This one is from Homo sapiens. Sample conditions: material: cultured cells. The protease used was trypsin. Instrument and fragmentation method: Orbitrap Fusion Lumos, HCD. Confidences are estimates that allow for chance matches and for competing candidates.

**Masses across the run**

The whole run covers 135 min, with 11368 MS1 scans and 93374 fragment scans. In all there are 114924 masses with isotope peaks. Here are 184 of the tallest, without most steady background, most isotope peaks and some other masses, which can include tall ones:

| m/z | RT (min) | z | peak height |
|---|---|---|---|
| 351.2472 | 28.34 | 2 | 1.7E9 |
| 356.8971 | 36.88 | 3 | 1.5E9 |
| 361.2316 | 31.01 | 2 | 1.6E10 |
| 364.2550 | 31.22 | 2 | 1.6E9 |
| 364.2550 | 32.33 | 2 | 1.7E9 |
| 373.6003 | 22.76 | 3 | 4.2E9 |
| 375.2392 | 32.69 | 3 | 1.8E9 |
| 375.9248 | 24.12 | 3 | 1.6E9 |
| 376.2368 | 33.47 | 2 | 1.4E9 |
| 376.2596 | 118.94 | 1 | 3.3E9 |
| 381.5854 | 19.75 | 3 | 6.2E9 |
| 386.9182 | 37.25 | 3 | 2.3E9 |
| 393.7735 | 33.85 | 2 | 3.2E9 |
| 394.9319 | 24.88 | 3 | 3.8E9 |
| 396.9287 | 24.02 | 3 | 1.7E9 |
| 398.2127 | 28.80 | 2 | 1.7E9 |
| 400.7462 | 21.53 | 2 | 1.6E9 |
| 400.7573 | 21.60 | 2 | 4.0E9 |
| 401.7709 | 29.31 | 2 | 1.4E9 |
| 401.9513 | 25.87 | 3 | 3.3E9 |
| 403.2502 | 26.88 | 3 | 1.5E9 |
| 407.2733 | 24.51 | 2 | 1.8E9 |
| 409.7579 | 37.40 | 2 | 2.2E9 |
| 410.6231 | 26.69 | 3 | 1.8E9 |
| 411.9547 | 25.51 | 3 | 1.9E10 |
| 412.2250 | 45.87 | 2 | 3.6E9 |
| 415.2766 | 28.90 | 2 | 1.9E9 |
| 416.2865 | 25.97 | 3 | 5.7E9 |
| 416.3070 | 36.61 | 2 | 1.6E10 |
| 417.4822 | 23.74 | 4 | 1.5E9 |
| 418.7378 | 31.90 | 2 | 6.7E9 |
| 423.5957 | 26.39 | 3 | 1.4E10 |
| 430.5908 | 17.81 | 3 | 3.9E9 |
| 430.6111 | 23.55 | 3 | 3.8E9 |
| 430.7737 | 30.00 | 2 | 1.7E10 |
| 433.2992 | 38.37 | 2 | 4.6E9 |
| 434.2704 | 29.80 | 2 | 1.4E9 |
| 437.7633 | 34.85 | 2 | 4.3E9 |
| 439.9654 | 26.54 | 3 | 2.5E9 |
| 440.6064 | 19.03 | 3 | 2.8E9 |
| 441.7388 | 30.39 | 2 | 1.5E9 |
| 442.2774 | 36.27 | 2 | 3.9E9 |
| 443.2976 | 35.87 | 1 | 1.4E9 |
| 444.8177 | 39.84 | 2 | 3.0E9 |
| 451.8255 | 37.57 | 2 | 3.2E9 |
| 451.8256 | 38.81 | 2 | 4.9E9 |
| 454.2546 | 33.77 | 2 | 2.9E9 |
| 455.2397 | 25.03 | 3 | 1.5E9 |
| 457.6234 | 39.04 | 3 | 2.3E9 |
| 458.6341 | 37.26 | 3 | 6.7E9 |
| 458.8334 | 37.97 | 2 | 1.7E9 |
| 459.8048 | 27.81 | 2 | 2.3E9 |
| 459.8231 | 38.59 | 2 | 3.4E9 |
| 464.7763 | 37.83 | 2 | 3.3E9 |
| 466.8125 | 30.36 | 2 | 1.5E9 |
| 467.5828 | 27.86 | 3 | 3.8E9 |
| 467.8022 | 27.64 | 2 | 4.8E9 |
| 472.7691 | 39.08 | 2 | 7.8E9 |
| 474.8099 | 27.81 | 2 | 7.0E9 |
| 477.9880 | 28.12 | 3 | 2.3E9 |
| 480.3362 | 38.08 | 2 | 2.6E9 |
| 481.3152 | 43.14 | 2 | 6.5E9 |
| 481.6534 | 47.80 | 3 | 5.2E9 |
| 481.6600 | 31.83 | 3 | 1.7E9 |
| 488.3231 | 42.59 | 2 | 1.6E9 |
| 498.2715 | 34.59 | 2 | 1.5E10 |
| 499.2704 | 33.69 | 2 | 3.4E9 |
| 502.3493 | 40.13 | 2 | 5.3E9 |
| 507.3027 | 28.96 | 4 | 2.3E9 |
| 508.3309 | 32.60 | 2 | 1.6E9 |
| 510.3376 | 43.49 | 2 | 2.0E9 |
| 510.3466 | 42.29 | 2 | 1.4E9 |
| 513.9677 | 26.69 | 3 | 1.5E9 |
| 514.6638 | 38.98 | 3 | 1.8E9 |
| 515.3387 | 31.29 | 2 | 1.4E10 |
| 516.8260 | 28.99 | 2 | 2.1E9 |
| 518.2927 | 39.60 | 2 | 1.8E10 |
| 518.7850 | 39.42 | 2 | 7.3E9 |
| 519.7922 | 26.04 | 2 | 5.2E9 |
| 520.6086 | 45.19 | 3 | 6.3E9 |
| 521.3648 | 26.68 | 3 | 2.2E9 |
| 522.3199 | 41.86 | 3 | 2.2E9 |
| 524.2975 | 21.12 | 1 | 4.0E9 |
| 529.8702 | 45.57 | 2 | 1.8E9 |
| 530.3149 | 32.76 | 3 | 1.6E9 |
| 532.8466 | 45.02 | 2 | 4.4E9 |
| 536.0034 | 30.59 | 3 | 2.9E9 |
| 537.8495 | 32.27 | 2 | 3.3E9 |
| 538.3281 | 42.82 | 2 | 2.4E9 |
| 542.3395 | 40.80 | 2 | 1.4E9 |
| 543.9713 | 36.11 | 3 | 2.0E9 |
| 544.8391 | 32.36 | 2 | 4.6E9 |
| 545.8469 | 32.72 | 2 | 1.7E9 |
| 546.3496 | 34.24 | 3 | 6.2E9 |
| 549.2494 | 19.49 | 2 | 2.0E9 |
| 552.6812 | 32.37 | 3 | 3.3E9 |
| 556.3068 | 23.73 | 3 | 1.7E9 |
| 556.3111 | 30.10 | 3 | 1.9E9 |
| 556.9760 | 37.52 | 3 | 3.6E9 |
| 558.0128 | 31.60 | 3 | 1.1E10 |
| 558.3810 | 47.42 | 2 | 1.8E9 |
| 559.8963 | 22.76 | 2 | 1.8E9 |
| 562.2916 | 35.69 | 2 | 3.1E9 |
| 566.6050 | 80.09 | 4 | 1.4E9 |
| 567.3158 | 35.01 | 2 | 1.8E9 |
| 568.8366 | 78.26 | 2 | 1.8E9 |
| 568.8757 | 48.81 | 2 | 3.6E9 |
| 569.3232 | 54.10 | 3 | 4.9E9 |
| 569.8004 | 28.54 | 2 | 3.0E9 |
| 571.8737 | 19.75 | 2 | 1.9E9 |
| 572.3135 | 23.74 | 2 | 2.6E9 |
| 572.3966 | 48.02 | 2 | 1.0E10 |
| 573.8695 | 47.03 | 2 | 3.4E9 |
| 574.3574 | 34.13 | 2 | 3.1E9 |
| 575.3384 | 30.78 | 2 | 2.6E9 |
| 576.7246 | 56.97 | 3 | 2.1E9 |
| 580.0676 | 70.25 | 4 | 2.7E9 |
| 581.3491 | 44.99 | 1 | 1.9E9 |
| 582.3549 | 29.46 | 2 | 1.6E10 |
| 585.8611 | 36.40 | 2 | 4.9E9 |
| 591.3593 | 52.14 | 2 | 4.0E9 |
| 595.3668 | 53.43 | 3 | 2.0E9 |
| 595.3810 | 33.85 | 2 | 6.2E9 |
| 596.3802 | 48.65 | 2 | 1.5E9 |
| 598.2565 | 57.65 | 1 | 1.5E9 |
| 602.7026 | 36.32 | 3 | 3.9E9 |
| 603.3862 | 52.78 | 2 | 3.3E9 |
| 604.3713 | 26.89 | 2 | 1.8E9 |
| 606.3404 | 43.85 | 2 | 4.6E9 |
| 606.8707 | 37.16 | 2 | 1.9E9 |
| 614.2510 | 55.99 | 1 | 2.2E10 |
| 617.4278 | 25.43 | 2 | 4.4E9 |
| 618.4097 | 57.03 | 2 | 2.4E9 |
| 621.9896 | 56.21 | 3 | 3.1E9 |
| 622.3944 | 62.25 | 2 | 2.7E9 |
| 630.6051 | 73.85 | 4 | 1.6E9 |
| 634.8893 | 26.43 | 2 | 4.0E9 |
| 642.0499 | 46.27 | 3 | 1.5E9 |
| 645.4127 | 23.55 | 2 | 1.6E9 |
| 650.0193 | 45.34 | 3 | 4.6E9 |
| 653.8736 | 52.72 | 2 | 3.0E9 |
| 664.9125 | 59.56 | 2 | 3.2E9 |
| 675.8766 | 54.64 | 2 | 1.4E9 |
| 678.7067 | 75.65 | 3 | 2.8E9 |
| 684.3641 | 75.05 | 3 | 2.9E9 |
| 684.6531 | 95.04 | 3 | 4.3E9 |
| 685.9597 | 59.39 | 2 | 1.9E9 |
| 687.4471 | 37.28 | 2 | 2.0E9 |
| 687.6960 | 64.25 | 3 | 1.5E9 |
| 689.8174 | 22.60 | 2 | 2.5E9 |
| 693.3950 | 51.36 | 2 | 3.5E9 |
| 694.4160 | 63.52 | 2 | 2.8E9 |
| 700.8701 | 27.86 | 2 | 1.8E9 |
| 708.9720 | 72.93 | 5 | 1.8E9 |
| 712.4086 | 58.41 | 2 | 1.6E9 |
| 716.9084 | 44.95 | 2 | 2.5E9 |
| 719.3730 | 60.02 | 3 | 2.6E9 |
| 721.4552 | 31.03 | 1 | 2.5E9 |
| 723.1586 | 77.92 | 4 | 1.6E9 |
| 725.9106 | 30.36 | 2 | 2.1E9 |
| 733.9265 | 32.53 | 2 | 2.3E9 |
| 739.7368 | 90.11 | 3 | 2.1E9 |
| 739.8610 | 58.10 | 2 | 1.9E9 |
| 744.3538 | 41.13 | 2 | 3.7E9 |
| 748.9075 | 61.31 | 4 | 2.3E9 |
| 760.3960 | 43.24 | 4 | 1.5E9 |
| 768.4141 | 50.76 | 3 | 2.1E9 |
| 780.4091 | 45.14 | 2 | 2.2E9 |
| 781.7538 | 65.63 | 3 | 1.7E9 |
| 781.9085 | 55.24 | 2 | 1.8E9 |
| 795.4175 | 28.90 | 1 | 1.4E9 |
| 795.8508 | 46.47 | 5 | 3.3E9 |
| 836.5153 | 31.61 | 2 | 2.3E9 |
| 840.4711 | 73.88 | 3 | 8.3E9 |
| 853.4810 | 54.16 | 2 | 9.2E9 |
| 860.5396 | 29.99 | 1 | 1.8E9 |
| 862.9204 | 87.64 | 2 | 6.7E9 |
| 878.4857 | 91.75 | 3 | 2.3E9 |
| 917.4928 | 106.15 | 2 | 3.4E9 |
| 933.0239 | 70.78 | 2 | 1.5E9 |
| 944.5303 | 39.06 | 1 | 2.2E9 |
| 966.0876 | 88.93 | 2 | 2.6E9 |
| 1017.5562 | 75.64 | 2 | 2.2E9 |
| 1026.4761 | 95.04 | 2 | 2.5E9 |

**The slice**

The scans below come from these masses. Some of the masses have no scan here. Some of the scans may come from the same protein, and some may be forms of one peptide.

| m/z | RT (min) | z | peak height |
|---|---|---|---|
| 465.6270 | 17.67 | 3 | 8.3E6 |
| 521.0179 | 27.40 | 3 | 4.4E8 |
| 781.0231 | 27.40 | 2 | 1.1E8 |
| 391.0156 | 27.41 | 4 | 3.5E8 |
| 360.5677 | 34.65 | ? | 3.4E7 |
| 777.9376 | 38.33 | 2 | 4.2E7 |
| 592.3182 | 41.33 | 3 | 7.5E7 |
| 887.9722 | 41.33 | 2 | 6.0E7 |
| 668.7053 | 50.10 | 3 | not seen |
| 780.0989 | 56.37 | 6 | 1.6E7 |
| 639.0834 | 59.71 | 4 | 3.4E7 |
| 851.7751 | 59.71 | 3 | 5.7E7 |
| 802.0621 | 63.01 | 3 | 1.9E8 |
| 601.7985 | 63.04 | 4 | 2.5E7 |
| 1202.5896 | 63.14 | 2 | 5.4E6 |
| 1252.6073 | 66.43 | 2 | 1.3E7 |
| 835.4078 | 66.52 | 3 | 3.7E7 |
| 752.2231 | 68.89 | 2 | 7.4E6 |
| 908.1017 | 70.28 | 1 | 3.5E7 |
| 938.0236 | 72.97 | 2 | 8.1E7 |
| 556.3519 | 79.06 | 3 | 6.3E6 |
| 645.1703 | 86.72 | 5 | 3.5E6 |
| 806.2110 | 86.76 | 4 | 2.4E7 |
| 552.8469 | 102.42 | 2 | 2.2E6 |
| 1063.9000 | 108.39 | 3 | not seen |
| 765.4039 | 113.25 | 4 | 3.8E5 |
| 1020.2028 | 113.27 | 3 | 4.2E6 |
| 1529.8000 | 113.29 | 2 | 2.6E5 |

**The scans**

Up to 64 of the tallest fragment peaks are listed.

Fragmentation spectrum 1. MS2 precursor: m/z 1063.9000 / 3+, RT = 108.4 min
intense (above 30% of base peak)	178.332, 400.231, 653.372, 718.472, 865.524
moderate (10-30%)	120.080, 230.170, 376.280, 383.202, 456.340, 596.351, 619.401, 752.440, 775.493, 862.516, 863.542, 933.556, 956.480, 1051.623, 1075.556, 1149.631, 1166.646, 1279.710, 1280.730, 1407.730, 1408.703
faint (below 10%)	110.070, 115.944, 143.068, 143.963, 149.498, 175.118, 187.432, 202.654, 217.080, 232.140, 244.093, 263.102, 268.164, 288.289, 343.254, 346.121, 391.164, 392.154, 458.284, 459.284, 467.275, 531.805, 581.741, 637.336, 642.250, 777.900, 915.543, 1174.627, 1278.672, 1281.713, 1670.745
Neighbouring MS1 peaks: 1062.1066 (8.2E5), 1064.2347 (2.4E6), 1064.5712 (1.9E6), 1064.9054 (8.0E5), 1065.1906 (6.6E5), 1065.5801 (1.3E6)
Ranked matches:
1. [TMT6plex]-IIYVGSAESEEFDQILDSVLVGPVPAGR, probability 99%
Marked peaks: imm(F) at 120.080, y1 at 175.118, int ES at 217.080, whole tag at 230.170, y2 at 232.140, int DQ at 244.093, int FD at 263.102, int VPA at 268.164, b1 at 343.254, y4-NH3 at 383.202, int FDQ at 391.164, y4 at 400.231, b2 at 456.340, y6 at 596.351, b3 at 619.401, y7 at 653.372, b4 at 718.472, y8 at 752.440, b5 at 775.493, b6 at 862.516, y9 at 865.524, b7-H2O at 915.543, b7 at 933.556, y11 at 1051.623, b9 at 1149.631, y12 at 1166.646, b10 at 1278.672, b11 at 1407.730

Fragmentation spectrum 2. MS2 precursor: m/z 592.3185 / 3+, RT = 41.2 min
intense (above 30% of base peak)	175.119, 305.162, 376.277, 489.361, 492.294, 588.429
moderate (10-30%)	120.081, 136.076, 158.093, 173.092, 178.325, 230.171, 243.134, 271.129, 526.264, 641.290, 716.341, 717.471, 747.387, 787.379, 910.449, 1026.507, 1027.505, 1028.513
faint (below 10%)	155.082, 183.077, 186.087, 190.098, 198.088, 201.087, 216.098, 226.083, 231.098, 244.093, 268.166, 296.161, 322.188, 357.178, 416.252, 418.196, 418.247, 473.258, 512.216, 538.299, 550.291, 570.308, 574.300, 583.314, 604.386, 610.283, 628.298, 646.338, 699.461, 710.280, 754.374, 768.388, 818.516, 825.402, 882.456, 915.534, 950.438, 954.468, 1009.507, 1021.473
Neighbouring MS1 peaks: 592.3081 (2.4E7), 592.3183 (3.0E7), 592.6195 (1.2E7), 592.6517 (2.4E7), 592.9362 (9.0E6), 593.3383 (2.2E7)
Ranked matches:
1. EALENANTNTEVLK[TMT6plex], probability 99%
Marked peaks: a2 at 173.092, b2-H2O at 183.077, b2 at 201.087, whole tag at 230.171, b3-H2O at 296.161, int LEN at 357.178, y1 at 376.277, y2 at 489.361, y3 at 588.429, b6-H2O at 610.283, b6 at 628.298, y4-H2O at 699.461, y4 at 717.471, y5 at 818.516, y6-NH3 at 915.534

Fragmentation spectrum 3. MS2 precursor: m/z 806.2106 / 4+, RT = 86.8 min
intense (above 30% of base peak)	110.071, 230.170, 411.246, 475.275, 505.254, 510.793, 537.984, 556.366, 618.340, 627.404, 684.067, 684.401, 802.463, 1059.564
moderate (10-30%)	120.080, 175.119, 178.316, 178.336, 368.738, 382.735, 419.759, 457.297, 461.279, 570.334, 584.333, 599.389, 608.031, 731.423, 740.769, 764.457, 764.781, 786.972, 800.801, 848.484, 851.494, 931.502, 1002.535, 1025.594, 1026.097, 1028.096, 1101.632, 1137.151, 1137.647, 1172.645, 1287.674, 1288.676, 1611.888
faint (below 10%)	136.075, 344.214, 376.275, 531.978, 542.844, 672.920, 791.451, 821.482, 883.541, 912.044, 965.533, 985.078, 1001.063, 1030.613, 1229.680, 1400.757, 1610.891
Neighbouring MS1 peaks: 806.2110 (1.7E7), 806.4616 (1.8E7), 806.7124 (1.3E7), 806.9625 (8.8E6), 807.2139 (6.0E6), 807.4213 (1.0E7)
Ranked matches:
1. [TMT6plex]-NLVAHGQAFSK[TMT6plex]PILDLGAEALIMQAR, probability 99%
Marked peaks: imm(H) at 110.071, imm(F) at 120.080, y1 at 175.119, whole tag at 230.170, b1 at 344.214, b5++ at 382.735, b6++ at 411.246, b2 at 457.297, b7++ at 475.275, y4 at 505.254, b8++ at 510.793, b11+++ at 537.984, b3 at 556.366, b12+++ at 570.334, b9++ at 584.333, b13+++ at 608.031, y5 at 618.340, b4 at 627.404, b15+++ at 684.067, b15+++ 13C at 684.401, y6 at 731.423, b17+++ at 740.769, b5 at 764.457, y7 at 802.463, b6 at 821.482, y8 at 931.502, y9 at 1002.535, b15++ at 1025.594, b15++ 13C at 1026.097, y17++ at 1028.096, y10 at 1059.564, y18++ at 1101.632, y19++ at 1137.151, b18-NH3++ at 1137.647, y11 at 1172.645, y21++ at 1229.680, y12 at 1287.674, y12 13C at 1288.676, y13 at 1400.757, y15 at 1610.891, y15 13C at 1611.888

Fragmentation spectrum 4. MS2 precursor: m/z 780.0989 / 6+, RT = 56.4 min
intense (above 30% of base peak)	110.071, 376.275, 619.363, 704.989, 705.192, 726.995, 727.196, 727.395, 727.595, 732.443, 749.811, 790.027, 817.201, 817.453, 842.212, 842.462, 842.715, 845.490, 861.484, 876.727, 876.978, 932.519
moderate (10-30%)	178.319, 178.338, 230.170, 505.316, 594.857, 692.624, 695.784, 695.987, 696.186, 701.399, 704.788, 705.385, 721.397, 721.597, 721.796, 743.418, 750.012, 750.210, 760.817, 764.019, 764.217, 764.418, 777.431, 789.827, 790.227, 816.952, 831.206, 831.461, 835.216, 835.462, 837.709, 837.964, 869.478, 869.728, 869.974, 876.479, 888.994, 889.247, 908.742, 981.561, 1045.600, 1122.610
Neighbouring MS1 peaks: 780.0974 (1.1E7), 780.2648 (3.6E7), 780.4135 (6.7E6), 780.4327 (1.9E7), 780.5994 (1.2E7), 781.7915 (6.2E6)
Ranked matches:
1. [TMT6plex]-MLLEK[TMT6plex]DVNPGGK[TMT6plex]EETPGQRPAVTETHQLAELNEK[TMT6plex], probability 90%
Marked peaks: imm(H) at 110.071, whole tag at 230.170, y1 at 376.275, y2 at 505.316, b6++ at 594.857, y3 at 619.363, b8++ at 701.399, y4 at 732.443, b14+++ at 743.418, y5 at 861.484, y6 at 932.519, y7 at 1045.600, b25+++ at 1122.610

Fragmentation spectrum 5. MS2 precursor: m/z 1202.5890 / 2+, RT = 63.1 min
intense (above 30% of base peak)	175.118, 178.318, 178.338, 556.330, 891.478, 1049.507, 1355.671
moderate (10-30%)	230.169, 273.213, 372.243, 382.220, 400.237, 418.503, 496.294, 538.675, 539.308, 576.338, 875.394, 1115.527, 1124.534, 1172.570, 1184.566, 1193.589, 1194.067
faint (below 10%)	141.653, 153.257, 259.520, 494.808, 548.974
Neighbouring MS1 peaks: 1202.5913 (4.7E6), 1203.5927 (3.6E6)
Ranked matches:
1. [TMT6plex]-AAFGISDSYVDGSSFDPQRR, probability 90%
Marked peaks: y1 at 175.118, whole tag at 230.169, a1 at 273.213, b2 at 372.243, int PQR at 382.220, y4-NH3 at 539.308, y4 at 556.330, b4 at 576.338, b7 at 891.478, y9 at 1049.507, b19++ at 1115.527, precursor-H2O++ at 1193.589, precursor-NH3++ at 1194.067, b11 at 1355.671

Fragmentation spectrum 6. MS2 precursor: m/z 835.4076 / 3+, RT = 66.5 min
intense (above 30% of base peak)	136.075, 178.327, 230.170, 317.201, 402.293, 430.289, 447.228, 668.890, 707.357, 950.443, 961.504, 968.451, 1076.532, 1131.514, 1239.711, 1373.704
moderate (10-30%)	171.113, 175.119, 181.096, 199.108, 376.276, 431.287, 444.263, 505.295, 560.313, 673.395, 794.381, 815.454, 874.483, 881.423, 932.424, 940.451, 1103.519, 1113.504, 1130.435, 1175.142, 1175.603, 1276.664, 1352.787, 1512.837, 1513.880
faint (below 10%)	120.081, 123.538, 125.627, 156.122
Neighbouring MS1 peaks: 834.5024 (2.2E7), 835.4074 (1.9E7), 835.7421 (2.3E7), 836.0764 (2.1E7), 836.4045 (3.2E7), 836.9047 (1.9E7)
Ranked matches:
1. [TMT6plex]-FQSDSSSYPTVDSNSLLGQSR, probability 99%
Marked peaks: imm(F) at 120.081, imm(Y) at 136.075, int LG at 171.113, y1 at 175.119, int PT-H2O at 181.096, int PT at 199.108, whole tag at 230.170, y4 at 447.228, b2 at 505.295, y5 at 560.313, y6 at 673.395, b4 at 707.357, b5 at 794.381, y8 at 874.483, b6 at 881.423, a7 at 940.451, b7-H2O at 950.443, y9 at 961.504, b7 at 968.451, y10 at 1076.532, a8 at 1103.519, b8-H2O at 1113.504, b8 at 1131.514, y11 at 1175.603, y12 at 1276.664, y13 at 1373.704

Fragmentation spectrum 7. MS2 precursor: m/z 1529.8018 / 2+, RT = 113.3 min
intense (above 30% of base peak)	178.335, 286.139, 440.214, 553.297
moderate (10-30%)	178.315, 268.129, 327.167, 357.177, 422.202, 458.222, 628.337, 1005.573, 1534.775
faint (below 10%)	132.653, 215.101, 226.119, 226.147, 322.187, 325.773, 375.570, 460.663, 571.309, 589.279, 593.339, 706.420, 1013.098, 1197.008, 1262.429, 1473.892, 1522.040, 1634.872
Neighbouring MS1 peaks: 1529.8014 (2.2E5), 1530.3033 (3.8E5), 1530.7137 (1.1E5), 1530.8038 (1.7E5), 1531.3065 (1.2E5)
Ranked matches:
1. [Acetyl]-ATAATIPSVATATAAALGEVEDEGLLASLFR, probability 90%
Marked peaks: b2 at 215.101, b3-H2O at 268.129, b3 at 286.139, y2 at 322.187, b4 at 357.177, b5-H2O at 440.214, b5 at 458.222, b6-H2O at 553.297, b6 at 571.309, y5 at 593.339, y6 at 706.420, y9 at 1005.573, y14 at 1534.775

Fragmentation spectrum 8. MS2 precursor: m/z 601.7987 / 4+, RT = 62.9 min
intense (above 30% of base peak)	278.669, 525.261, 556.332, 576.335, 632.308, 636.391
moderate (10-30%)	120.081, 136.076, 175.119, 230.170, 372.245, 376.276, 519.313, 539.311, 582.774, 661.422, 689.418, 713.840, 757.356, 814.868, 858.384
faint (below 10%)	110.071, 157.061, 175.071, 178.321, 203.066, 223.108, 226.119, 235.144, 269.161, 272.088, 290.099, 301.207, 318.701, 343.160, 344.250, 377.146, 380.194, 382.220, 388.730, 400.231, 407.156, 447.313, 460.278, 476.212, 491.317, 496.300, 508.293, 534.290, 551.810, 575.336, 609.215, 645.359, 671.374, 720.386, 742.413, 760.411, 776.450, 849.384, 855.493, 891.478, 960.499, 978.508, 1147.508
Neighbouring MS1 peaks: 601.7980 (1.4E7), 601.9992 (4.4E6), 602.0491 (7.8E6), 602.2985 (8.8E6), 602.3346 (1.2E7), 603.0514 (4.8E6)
The same neutral mass as scan 5, in a different charge state and at about the same time. The peaks in common include scan 5's b2, b4, b7, y1 and y4.
Ranked matches:
1. [TMT6plex]-AAFGISDSYVDGSSFDPQRR, probability 99%
Marked peaks: imm(F) at 120.081, imm(Y) at 136.076, int SS-H2O at 157.061, int SS at 175.071, y1 at 175.119, int SD at 203.066, int PQ at 226.119, whole tag at 230.170, int SDS-H2O at 272.088, y4++ at 278.669, int SDS at 290.099, b1 at 301.207, a2 at 344.250, b2 at 372.245, int PQR at 382.220, a3 at 491.317, b3 at 519.313, y9++ at 525.261, y4 at 556.332, b4 at 576.335, y10++ at 582.774, y11++ at 632.308, a5 at 661.422, b5 at 689.418, y12++ at 713.840, y13++ at 757.356, b6 at 776.450, y14++ at 814.868, y15-H2O++ at 849.384, y15++ at 858.384, b7 at 891.478, b8-H2O at 960.499, b8 at 978.508, y10-NH3 at 1147.508

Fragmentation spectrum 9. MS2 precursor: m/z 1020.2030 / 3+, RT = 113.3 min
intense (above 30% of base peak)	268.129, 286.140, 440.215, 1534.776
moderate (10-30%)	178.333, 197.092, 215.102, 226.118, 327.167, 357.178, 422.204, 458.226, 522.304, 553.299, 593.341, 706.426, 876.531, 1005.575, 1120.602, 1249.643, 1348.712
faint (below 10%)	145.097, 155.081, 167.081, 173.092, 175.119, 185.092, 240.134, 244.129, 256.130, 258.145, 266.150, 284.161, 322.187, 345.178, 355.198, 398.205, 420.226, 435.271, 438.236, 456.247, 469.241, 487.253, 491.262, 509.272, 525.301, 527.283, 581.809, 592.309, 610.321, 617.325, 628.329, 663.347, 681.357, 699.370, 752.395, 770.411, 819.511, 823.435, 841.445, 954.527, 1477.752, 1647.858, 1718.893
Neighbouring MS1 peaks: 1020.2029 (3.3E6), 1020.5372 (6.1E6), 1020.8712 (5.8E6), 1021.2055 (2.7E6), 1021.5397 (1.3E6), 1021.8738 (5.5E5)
The same neutral mass as scan 7, at another charge and at about the same time. The peaks in common include scan 7's b3, b4, b5, y2, y5, y6, y9 and y14.
Ranked matches:
1. [Acetyl]-ATAATIPSVATATAAALGEVEDEGLLASLFR, probability 99%
Marked peaks: int TA-CO at 145.097, int TA-H2O at 155.081, int PS-H2O at 167.081, int TA at 173.092, y1 at 175.119, int PS at 185.092, b2-H2O at 197.092, b2 at 215.102, int TAA-H2O at 226.118, int TAA at 244.129, a3 at 258.145, int PSV-H2O at 266.150, b3-H2O at 268.129, int PSV at 284.161, b3 at 286.140, y2 at 322.187, int TAAT at 345.178, int PSVA at 355.198, b4 at 357.178, y3 at 435.271, b5-H2O at 440.215, int PSVAT at 456.247, b5 at 458.226, y4 at 522.304, int PSVATA at 527.283, b6-H2O at 553.299, y5 at 593.341, y6 at 706.426, y7 at 819.511, y8 at 876.531, y9 at 1005.575, y10 at 1120.602, y11 at 1249.643, y12 at 1348.712, y13 at 1477.752, y14 at 1534.776, y15 at 1647.858, y16 at 1718.893

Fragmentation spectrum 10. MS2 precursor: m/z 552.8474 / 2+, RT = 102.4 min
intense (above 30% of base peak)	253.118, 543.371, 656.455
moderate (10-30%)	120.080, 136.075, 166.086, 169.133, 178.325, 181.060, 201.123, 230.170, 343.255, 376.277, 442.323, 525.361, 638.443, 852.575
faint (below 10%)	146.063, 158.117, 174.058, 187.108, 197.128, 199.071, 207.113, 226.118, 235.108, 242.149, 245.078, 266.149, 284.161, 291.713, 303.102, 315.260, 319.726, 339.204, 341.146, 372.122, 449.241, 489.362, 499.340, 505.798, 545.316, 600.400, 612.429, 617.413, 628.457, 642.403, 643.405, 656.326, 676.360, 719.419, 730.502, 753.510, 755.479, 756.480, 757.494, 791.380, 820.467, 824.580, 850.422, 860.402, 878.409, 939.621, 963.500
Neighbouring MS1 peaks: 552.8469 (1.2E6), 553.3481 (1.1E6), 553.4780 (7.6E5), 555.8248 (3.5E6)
Ranked matches: no reliable match

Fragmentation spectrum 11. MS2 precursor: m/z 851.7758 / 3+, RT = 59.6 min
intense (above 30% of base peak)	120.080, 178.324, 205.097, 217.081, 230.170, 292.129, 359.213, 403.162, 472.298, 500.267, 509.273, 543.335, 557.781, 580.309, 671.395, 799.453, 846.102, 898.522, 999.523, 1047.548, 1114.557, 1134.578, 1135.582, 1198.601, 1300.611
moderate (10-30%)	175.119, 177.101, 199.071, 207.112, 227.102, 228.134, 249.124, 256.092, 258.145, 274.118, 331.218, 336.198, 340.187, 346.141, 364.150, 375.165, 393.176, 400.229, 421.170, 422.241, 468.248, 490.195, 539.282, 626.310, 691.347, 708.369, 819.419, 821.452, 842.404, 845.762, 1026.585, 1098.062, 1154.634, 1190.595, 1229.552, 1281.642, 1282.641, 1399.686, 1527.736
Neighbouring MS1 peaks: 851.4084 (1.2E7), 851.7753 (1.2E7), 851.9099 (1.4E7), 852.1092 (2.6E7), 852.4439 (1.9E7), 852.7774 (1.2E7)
Ranked matches:
1. [TMT6plex]-ELAQQVQQVADDYGK[TMT6plex]C[Carbamidomethyl]SR, probability 99%
Marked peaks: y1 at 175.119, int QV at 228.134, whole tag at 230.170, a1 at 331.218, b1 at 359.213, b2 at 472.298, y6++ at 500.267, b3 at 543.335, y7++ at 557.781, b4 at 671.395, y10-H2O++ at 691.347, b5 at 799.453, precursor-NH3+++ at 846.102, b6 at 898.522, y6 at 999.523, b7 at 1026.585, y17++ at 1098.062, y7 at 1114.557, b8 at 1154.634, y9 at 1300.611, y10 at 1399.686, y11 at 1527.736

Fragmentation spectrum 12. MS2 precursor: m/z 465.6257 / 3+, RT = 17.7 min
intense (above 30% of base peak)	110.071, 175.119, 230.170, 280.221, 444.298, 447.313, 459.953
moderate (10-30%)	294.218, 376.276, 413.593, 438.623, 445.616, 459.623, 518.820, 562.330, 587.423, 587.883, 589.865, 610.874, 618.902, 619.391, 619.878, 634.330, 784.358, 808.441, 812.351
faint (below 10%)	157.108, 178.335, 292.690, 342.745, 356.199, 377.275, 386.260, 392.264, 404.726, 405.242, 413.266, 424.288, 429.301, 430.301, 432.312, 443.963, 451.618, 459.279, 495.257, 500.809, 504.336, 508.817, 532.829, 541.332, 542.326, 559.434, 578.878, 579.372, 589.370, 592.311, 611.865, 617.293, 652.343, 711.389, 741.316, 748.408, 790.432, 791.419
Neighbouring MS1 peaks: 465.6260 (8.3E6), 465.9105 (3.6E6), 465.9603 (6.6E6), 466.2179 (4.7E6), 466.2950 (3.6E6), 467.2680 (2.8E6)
Ranked matches:
1. [TMT6plex]-K[TMT6plex]PPPGERR, probability 95%
Marked peaks: y1-H2O at 157.108, y1 at 175.119, whole tag at 230.170, b1++ at 294.218, b2++ at 342.745, y6++ at 356.199, y7++ at 404.726, precursor-H2O+++ at 459.623, precursor-NH3+++ at 459.953, b6++ at 532.829, a1 at 559.434, b1 at 587.423, b7++ at 610.874, int PPPGER at 634.330, y6 at 711.389, y7-H2O at 790.432, y7-NH3 at 791.419, y7 at 808.441

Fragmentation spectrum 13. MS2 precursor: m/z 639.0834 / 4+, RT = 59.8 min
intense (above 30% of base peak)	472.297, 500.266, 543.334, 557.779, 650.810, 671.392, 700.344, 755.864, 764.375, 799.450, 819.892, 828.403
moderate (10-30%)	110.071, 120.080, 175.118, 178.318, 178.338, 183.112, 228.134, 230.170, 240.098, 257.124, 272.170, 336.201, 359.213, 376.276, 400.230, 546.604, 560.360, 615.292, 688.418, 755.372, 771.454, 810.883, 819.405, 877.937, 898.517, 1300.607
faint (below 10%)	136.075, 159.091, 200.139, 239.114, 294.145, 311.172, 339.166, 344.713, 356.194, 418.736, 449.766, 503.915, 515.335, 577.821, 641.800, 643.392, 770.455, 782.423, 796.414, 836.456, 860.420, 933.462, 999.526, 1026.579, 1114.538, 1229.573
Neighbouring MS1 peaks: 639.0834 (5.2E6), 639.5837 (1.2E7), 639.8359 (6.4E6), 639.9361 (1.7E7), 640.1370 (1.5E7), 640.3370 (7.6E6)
The same neutral mass as scan 11, at another charge and at about the same time. The peaks in common include scan 11's b6, b7, y1, y6, y6++, y7, y7++ and y9.
Ranked matches:
1. [TMT6plex]-ELAQQVQQVADDYGK[TMT6plex]C[Carbamidomethyl]SR, probability 99%
Marked peaks: imm(Y) at 136.075, y1 at 175.118, int QV-CO at 200.139, int QV at 228.134, whole tag at 230.170, int QQ at 257.124, int QQV at 356.194, b1 at 359.213, y5++ at 418.736, b2 at 472.297, y6++ at 500.266, a3 at 515.335, b3 at 543.334, y7++ at 557.779, y8++ at 615.292, y9-H2O++ at 641.800, a4 at 643.392, y9++ at 650.810, b4 at 671.392, y10++ at 700.344, y11-H2O++ at 755.372, y11-NH3++ at 755.864, y11++ at 764.375, a5 at 771.454, b5-NH3 at 782.423, b5 at 799.450, y12-H2O++ at 819.405, y12-NH3++ at 819.892, y12++ at 828.403, y5 at 836.456, y13++ at 877.937, b6 at 898.517, y14-NH3++ at 933.462, y6 at 999.526, b7 at 1026.579, y7 at 1114.538, y8 at 1229.573, y9 at 1300.607

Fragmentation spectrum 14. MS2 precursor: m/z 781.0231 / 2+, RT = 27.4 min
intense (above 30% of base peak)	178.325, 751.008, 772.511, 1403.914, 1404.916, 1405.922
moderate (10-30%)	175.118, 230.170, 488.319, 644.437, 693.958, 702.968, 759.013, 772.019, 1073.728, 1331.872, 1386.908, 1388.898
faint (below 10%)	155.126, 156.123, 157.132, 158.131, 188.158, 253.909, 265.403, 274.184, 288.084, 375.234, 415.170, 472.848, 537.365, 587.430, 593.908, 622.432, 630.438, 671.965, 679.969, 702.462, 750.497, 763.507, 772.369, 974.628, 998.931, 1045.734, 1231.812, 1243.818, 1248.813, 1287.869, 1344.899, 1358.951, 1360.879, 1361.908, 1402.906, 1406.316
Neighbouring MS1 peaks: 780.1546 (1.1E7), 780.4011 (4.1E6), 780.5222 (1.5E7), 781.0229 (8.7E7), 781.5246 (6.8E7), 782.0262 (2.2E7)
Ranked matches:
1. [TMT6plex]-K[TMT6plex]K[TMT6plex]EITVR, probability 95%
Marked peaks: y1 at 175.118, whole tag at 230.170, y2 at 274.184, y3 at 375.234, y4 at 488.319, b1 at 587.430, b4++ at 593.908, b5++ at 644.437, b6++ at 693.958, precursor-H2O++ at 772.019, precursor-NH3++ at 772.511, y6 at 974.628, a3 at 1045.734, b3 at 1073.728, b5 at 1287.869, b6 at 1386.908

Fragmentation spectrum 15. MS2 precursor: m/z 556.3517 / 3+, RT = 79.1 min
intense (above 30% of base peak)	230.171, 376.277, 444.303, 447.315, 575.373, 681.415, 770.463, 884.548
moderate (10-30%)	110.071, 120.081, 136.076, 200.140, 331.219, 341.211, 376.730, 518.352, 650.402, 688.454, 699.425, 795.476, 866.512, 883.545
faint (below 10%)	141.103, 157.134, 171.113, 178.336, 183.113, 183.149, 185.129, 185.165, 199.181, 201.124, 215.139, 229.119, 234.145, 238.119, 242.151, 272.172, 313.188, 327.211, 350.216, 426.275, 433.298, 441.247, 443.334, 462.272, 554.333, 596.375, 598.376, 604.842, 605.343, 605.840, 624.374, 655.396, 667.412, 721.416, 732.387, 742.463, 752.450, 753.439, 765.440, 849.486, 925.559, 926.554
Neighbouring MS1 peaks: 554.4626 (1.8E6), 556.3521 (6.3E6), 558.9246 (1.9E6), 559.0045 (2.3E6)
Ranked matches:
1. LAIQLGAQALLGAAK[TMT6plex], probability 99%
Marked peaks: a2 at 157.134, b2 at 185.129, whole tag at 230.171, int LGA at 242.151, int AIQ at 313.188, y1 at 376.277, b4 at 426.275, y2 at 447.315, y3 at 518.352, y4 at 575.373, b6 at 596.375, b7 at 667.412, y5 at 688.454, b8 at 795.476, b9-NH3 at 849.486, b9 at 866.512

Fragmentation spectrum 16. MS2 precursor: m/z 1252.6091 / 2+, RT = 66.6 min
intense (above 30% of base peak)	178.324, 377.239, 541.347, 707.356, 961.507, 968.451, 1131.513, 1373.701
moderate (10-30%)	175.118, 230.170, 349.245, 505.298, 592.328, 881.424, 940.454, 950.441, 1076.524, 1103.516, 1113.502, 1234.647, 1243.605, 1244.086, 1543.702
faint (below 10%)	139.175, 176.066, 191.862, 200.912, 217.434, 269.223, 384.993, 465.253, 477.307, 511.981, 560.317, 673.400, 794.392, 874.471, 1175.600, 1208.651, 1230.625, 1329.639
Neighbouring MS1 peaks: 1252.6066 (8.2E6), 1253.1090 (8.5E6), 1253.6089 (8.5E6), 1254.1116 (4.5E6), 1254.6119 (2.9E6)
The same neutral mass as scan 6, at another charge and at about the same time. The peaks in common include scan 6's y1, y5, y6, y8, y9, y10, y11 and y13.
Ranked matches:
1. [TMT6plex]-FQSDSSSYPTVDSNSLLGQSR, probability 99%
Marked peaks: y1 at 175.118, whole tag at 230.170, a1 at 349.245, b1 at 377.239, a2 at 477.307, b2 at 505.298, y5 at 560.317, b3 at 592.328, y6 at 673.400, b4 at 707.356, b5 at 794.392, y8 at 874.471, b6 at 881.424, a7 at 940.454, b7-H2O at 950.441, y9 at 961.507, b7 at 968.451, y10 at 1076.524, a8 at 1103.516, b8-H2O at 1113.502, b8 at 1131.513, y11 at 1175.600, precursor-H2O++ at 1243.605, precursor-NH3++ at 1244.086, y13 at 1373.701, b12 at 1543.702

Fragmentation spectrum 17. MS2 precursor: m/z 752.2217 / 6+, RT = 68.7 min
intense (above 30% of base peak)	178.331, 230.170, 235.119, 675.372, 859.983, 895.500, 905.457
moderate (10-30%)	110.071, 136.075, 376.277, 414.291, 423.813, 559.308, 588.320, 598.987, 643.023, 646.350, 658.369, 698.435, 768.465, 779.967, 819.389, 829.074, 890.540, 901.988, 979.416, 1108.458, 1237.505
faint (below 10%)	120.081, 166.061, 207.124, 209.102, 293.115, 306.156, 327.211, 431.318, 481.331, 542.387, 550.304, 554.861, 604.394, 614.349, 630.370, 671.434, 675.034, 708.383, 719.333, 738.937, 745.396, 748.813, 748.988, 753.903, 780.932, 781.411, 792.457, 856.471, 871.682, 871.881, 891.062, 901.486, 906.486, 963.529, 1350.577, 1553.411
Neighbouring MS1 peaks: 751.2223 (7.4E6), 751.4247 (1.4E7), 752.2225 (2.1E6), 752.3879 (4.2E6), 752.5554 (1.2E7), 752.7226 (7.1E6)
Ranked matches: no confident match

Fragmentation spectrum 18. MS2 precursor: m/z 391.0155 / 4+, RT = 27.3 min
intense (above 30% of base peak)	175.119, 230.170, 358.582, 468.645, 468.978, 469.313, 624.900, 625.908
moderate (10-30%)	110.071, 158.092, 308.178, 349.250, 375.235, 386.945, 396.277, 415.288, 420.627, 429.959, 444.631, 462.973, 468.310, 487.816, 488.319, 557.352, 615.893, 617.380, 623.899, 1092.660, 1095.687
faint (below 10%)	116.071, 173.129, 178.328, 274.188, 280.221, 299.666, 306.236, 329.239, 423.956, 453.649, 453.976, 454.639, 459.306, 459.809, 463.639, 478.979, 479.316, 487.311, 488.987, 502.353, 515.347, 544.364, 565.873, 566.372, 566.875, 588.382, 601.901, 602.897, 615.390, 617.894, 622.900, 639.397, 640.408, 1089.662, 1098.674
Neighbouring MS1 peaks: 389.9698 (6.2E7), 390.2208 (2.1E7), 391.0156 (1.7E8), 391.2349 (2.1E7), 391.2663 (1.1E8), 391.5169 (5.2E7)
The same neutral mass as scan 14, at another charge and at about the same time. The peaks in common include that scan's y1, y2, y3 and y4.
Ranked matches:
1. [TMT6plex]-K[TMT6plex]K[TMT6plex]EITVR, probability 98%
Marked peaks: y1-NH3 at 158.092, y1 at 175.119, whole tag at 230.170, y2 at 274.188, b3+++ at 358.582, y3 at 375.235, b4+++ at 396.277, b5+++ at 429.959, y6++ at 487.816, y4 at 488.319

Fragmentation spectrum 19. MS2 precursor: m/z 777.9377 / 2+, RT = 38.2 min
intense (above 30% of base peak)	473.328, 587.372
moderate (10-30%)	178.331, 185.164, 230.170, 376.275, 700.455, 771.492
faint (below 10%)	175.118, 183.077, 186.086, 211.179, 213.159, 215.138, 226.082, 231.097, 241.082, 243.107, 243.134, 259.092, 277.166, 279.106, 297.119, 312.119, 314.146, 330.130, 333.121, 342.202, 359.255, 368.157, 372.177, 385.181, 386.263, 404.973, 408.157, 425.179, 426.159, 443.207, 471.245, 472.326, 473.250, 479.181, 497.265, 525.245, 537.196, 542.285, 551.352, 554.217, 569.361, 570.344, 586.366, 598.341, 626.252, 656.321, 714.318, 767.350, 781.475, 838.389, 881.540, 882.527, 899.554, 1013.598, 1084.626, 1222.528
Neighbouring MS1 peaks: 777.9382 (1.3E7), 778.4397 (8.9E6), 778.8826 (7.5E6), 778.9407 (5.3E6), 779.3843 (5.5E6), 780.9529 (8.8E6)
Ranked matches:
1. VLEEANQAINPK[TMT6plex], probability 99%
Marked peaks: a2 at 185.164, int AN at 186.086, b2 at 213.159, int LE-CO at 215.138, whole tag at 230.170, int EE-CO at 231.097, int EE-H2O at 241.082, int NQ at 243.107, int LE at 243.134, int EE at 259.092, int EEA-H2O at 312.119, int ANQ at 314.146, int EEA at 330.130, b3 at 342.202, int LEE at 372.177, y1 at 376.275, int ANQA at 385.181, b4 at 471.245, y2 at 473.328, b5 at 542.285, y3-H2O at 569.361, y3-NH3 at 570.344, y3 at 587.372, y9-H2O++ at 598.341, b6 at 656.321, y4 at 700.455, b7-NH3 at 767.350, y5 at 771.492, b8-NH3 at 838.389, y6-NH3 at 882.527, y6 at 899.554, y7 at 1013.598, y8 at 1084.626

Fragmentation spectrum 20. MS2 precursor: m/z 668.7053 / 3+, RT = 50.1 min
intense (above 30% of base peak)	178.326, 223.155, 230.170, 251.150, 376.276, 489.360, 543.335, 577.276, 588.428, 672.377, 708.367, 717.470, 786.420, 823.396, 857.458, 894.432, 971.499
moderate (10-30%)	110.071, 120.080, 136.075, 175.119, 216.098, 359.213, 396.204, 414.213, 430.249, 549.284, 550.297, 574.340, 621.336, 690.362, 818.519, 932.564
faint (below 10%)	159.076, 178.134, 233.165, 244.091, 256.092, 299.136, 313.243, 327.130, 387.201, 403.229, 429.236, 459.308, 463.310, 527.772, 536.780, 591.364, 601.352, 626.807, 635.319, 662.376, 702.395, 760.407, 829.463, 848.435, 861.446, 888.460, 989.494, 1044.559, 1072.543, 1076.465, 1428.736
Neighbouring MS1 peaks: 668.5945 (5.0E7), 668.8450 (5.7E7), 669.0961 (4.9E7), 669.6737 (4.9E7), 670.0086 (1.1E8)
Against scan 2, this peptide measures about 229.16 Da heavier. Recurring here: scan 2's y1, y2, y3, y4 and y5. Shifted by that mass: that scan's b2 to 430.249, b6 to 857.458.
Ranked matches:
1. [TMT6plex]-EALENANTNTEVLK[TMT6plex], probability 99%
Marked peaks: int NT at 216.098, whole tag at 230.170, int EN at 244.091, b1 at 359.213, y1 at 376.276, b2 at 430.249, y2 at 489.360, b3 at 543.335, y3 at 588.428, b4 at 672.377, y4 at 717.470, b5 at 786.420, y5 at 818.519, a6 at 829.463, b6 at 857.458, y6 at 932.564, b7 at 971.499, a8 at 1044.559, b8 at 1072.543

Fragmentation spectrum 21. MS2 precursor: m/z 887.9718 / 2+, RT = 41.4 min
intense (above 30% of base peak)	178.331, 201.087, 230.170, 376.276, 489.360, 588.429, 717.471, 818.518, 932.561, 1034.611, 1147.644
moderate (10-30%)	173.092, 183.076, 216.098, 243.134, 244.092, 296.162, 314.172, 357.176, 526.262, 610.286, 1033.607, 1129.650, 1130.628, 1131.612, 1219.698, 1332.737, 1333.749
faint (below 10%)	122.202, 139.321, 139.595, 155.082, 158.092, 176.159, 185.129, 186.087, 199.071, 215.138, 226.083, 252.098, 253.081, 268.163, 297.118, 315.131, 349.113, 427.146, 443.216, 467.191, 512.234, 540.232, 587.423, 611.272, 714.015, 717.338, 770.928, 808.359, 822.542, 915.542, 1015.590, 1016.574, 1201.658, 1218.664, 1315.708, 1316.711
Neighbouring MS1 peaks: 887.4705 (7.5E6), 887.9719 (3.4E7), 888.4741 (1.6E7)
The same neutral mass as scan 2, at another charge and at about the same time. Recurring here: that scan's b2, y1, y2, y3, y4 and y5.
Ranked matches:
1. EALENANTNTEVLK[TMT6plex], probability 99%
Marked peaks: int NA-CO at 158.092, a2 at 173.092, b2-H2O at 183.076, int AL at 185.129, int NA at 186.087, b2 at 201.087, int LE-CO at 215.138, int NT at 216.098, int EN-H2O at 226.083, whole tag at 230.170, int LE at 243.134, int EN at 244.092, b3-H2O at 296.162, int ENA-H2O at 297.118, b3 at 314.172, int ENA at 315.131, int LEN at 357.176, y1 at 376.276, b4 at 443.216, y2 at 489.360, b5-NH3 at 540.232, y3 at 588.429, b6-H2O at 610.286, b6-NH3 at 611.272, y4 at 717.471, y5 at 818.518, y6-NH3 at 915.542, y6 at 932.561, y7-H2O at 1015.590, y7-NH3 at 1016.574, y7 at 1033.607, y7 13C at 1034.611, y8-H2O at 1129.650, y8-NH3 at 1130.628, y8 at 1147.644, y9-NH3 at 1201.658, y10-NH3 at 1315.708, y10-NH3 13C at 1316.711, y10 at 1332.737, y10 13C at 1333.749

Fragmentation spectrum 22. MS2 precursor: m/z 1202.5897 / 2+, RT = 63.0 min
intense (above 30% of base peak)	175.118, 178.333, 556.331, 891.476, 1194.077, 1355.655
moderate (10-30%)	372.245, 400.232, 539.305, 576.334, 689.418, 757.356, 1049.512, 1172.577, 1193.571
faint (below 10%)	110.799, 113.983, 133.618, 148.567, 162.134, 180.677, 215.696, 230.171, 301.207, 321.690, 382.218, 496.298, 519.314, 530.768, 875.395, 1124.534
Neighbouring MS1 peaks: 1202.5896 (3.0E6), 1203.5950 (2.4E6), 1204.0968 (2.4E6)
The same neutral mass as scan 8, at another charge and at about the same time. The peaks in common include that scan's b2, b3, b4, b5, b7, y1, y4 and y13++.
Ranked matches:
1. [TMT6plex]-AAFGISDSYVDGSSFDPQRR, probability 90%
Marked peaks: y1 at 175.118, whole tag at 230.171, b1 at 301.207, b2 at 372.245, int PQR at 382.218, b3 at 519.314, y4-NH3 at 539.305, y4 at 556.331, b4 at 576.334, b5 at 689.418, y13++ at 757.356, b7 at 891.476, y9 at 1049.512, precursor-NH3++ at 1194.077, b11 at 1355.655

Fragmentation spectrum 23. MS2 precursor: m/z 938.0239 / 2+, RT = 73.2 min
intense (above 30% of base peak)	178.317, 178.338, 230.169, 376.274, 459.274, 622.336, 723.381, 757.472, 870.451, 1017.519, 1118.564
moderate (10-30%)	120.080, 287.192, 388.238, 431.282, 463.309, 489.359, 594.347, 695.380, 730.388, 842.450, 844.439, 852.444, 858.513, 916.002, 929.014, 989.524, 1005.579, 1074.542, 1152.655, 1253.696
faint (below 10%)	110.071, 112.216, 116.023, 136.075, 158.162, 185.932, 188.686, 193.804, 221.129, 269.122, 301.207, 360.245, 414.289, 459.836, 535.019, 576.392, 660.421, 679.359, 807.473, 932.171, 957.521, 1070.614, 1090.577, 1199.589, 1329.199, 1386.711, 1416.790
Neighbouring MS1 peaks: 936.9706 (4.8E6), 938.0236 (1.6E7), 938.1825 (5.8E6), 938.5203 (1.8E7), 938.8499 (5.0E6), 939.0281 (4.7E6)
Ranked matches:
1. [TMT6plex]-GTAYTFFTPGNLK[TMT6plex], probability 99%
Marked peaks: imm(F) at 120.080, imm(Y) at 136.075, whole tag at 230.169, int PGN at 269.122, b1 at 287.192, a2 at 360.245, y1 at 376.274, b2 at 388.238, a3 at 431.282, b3 at 459.274, y2 at 489.359, b4 at 622.336, y4 at 660.421, b5 at 723.381, y5 at 757.472, b6-H2O at 852.444, y6 at 858.513, b6 at 870.451, precursor-H2O++ at 929.014, a7 at 989.524, y7 at 1005.579, b7 at 1017.519, a8 at 1090.577, b8 at 1118.564, y8 at 1152.655, y9 at 1253.696

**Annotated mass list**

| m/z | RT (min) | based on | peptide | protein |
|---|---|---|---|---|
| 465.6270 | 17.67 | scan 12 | [TMT6plex]-K[TMT6plex]PPPGERR | SRRM2 |
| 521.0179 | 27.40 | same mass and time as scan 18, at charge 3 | [TMT6plex]-K[TMT6plex]K[TMT6plex]EITVR | DDX17 |
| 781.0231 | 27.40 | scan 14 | [TMT6plex]-K[TMT6plex]K[TMT6plex]EITVR | DDX17 |
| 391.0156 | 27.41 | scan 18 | [TMT6plex]-K[TMT6plex]K[TMT6plex]EITVR | DDX17 |
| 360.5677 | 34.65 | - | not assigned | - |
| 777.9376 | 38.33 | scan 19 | VLEEANQAINPK[TMT6plex] | DDX17 |
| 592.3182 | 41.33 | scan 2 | EALENANTNTEVLK[TMT6plex] | CHMP4B |
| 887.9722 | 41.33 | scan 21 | EALENANTNTEVLK[TMT6plex] | CHMP4B |
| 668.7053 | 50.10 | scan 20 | [TMT6plex]-EALENANTNTEVLK[TMT6plex] | CHMP4B |
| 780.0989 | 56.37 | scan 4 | [TMT6plex]-MLLEK[TMT6plex]DVNPGGK[TMT6plex]EETPGQRPAVTETHQLAELNEK[TMT6plex] | SRRM2 |
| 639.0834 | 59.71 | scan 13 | [TMT6plex]-ELAQQVQQVADDYGK[TMT6plex]C[Carbamidomethyl]SR | DDX17 |
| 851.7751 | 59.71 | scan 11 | [TMT6plex]-ELAQQVQQVADDYGK[TMT6plex]C[Carbamidomethyl]SR | DDX17 |
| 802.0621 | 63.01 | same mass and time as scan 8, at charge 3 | [TMT6plex]-AAFGISDSYVDGSSFDPQRR | SRRM2 |
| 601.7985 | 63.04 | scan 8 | [TMT6plex]-AAFGISDSYVDGSSFDPQRR | SRRM2 |
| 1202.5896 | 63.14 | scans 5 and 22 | [TMT6plex]-AAFGISDSYVDGSSFDPQRR | SRRM2 |
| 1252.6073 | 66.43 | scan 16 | [TMT6plex]-FQSDSSSYPTVDSNSLLGQSR | SRRM2 |
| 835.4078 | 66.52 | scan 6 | [TMT6plex]-FQSDSSSYPTVDSNSLLGQSR | SRRM2 |
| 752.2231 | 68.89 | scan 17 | not assigned | - |
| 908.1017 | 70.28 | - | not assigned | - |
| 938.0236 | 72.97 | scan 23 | [TMT6plex]-GTAYTFFTPGNLK[TMT6plex] | DDX17 |
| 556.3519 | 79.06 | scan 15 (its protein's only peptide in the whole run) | LAIQLGAQALLGAAK[TMT6plex] | PYCR2 (rests on one peptide) |
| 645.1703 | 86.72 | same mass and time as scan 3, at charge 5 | [TMT6plex]-NLVAHGQAFSK[TMT6plex]PILDLGAEALIMQAR | ARMC6 |
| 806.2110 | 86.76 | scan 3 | [TMT6plex]-NLVAHGQAFSK[TMT6plex]PILDLGAEALIMQAR | ARMC6 |
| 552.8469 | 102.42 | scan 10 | not assigned | - |
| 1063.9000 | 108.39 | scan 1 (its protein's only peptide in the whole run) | [TMT6plex]-IIYVGSAESEEFDQILDSVLVGPVPAGR | ASF1B (rests on one peptide) |
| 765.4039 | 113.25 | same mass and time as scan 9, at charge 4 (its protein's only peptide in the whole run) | [Acetyl]-ATAATIPSVATATAAALGEVEDEGLLASLFR | COG8 (rests on one peptide) |
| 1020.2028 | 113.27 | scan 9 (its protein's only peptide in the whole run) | [Acetyl]-ATAATIPSVATATAAALGEVEDEGLLASLFR | COG8 (rests on one peptide) |
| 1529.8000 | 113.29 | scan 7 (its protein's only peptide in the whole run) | [Acetyl]-ATAATIPSVATATAAALGEVEDEGLLASLFR | COG8 (rests on one peptide) |

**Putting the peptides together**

- Scans 4, 5, 6, 8, 12, 16 and 22: 4 peptides of Serine/arginine repetitive matrix protein 2 (SRRM2, Q9UQ35). These scans cover residues 97-130, 137-156, 1138-1158 and 2667-2674 of its 2752 residues.
- Scans 11, 13, 14, 18, 19 and 23: 4 peptides of Probable ATP-dependent RNA helicase DDX17 (DDX17, Q92841). These scans cover residues 155-161, 255-272, 516-528 and 536-547 of its 729 residues.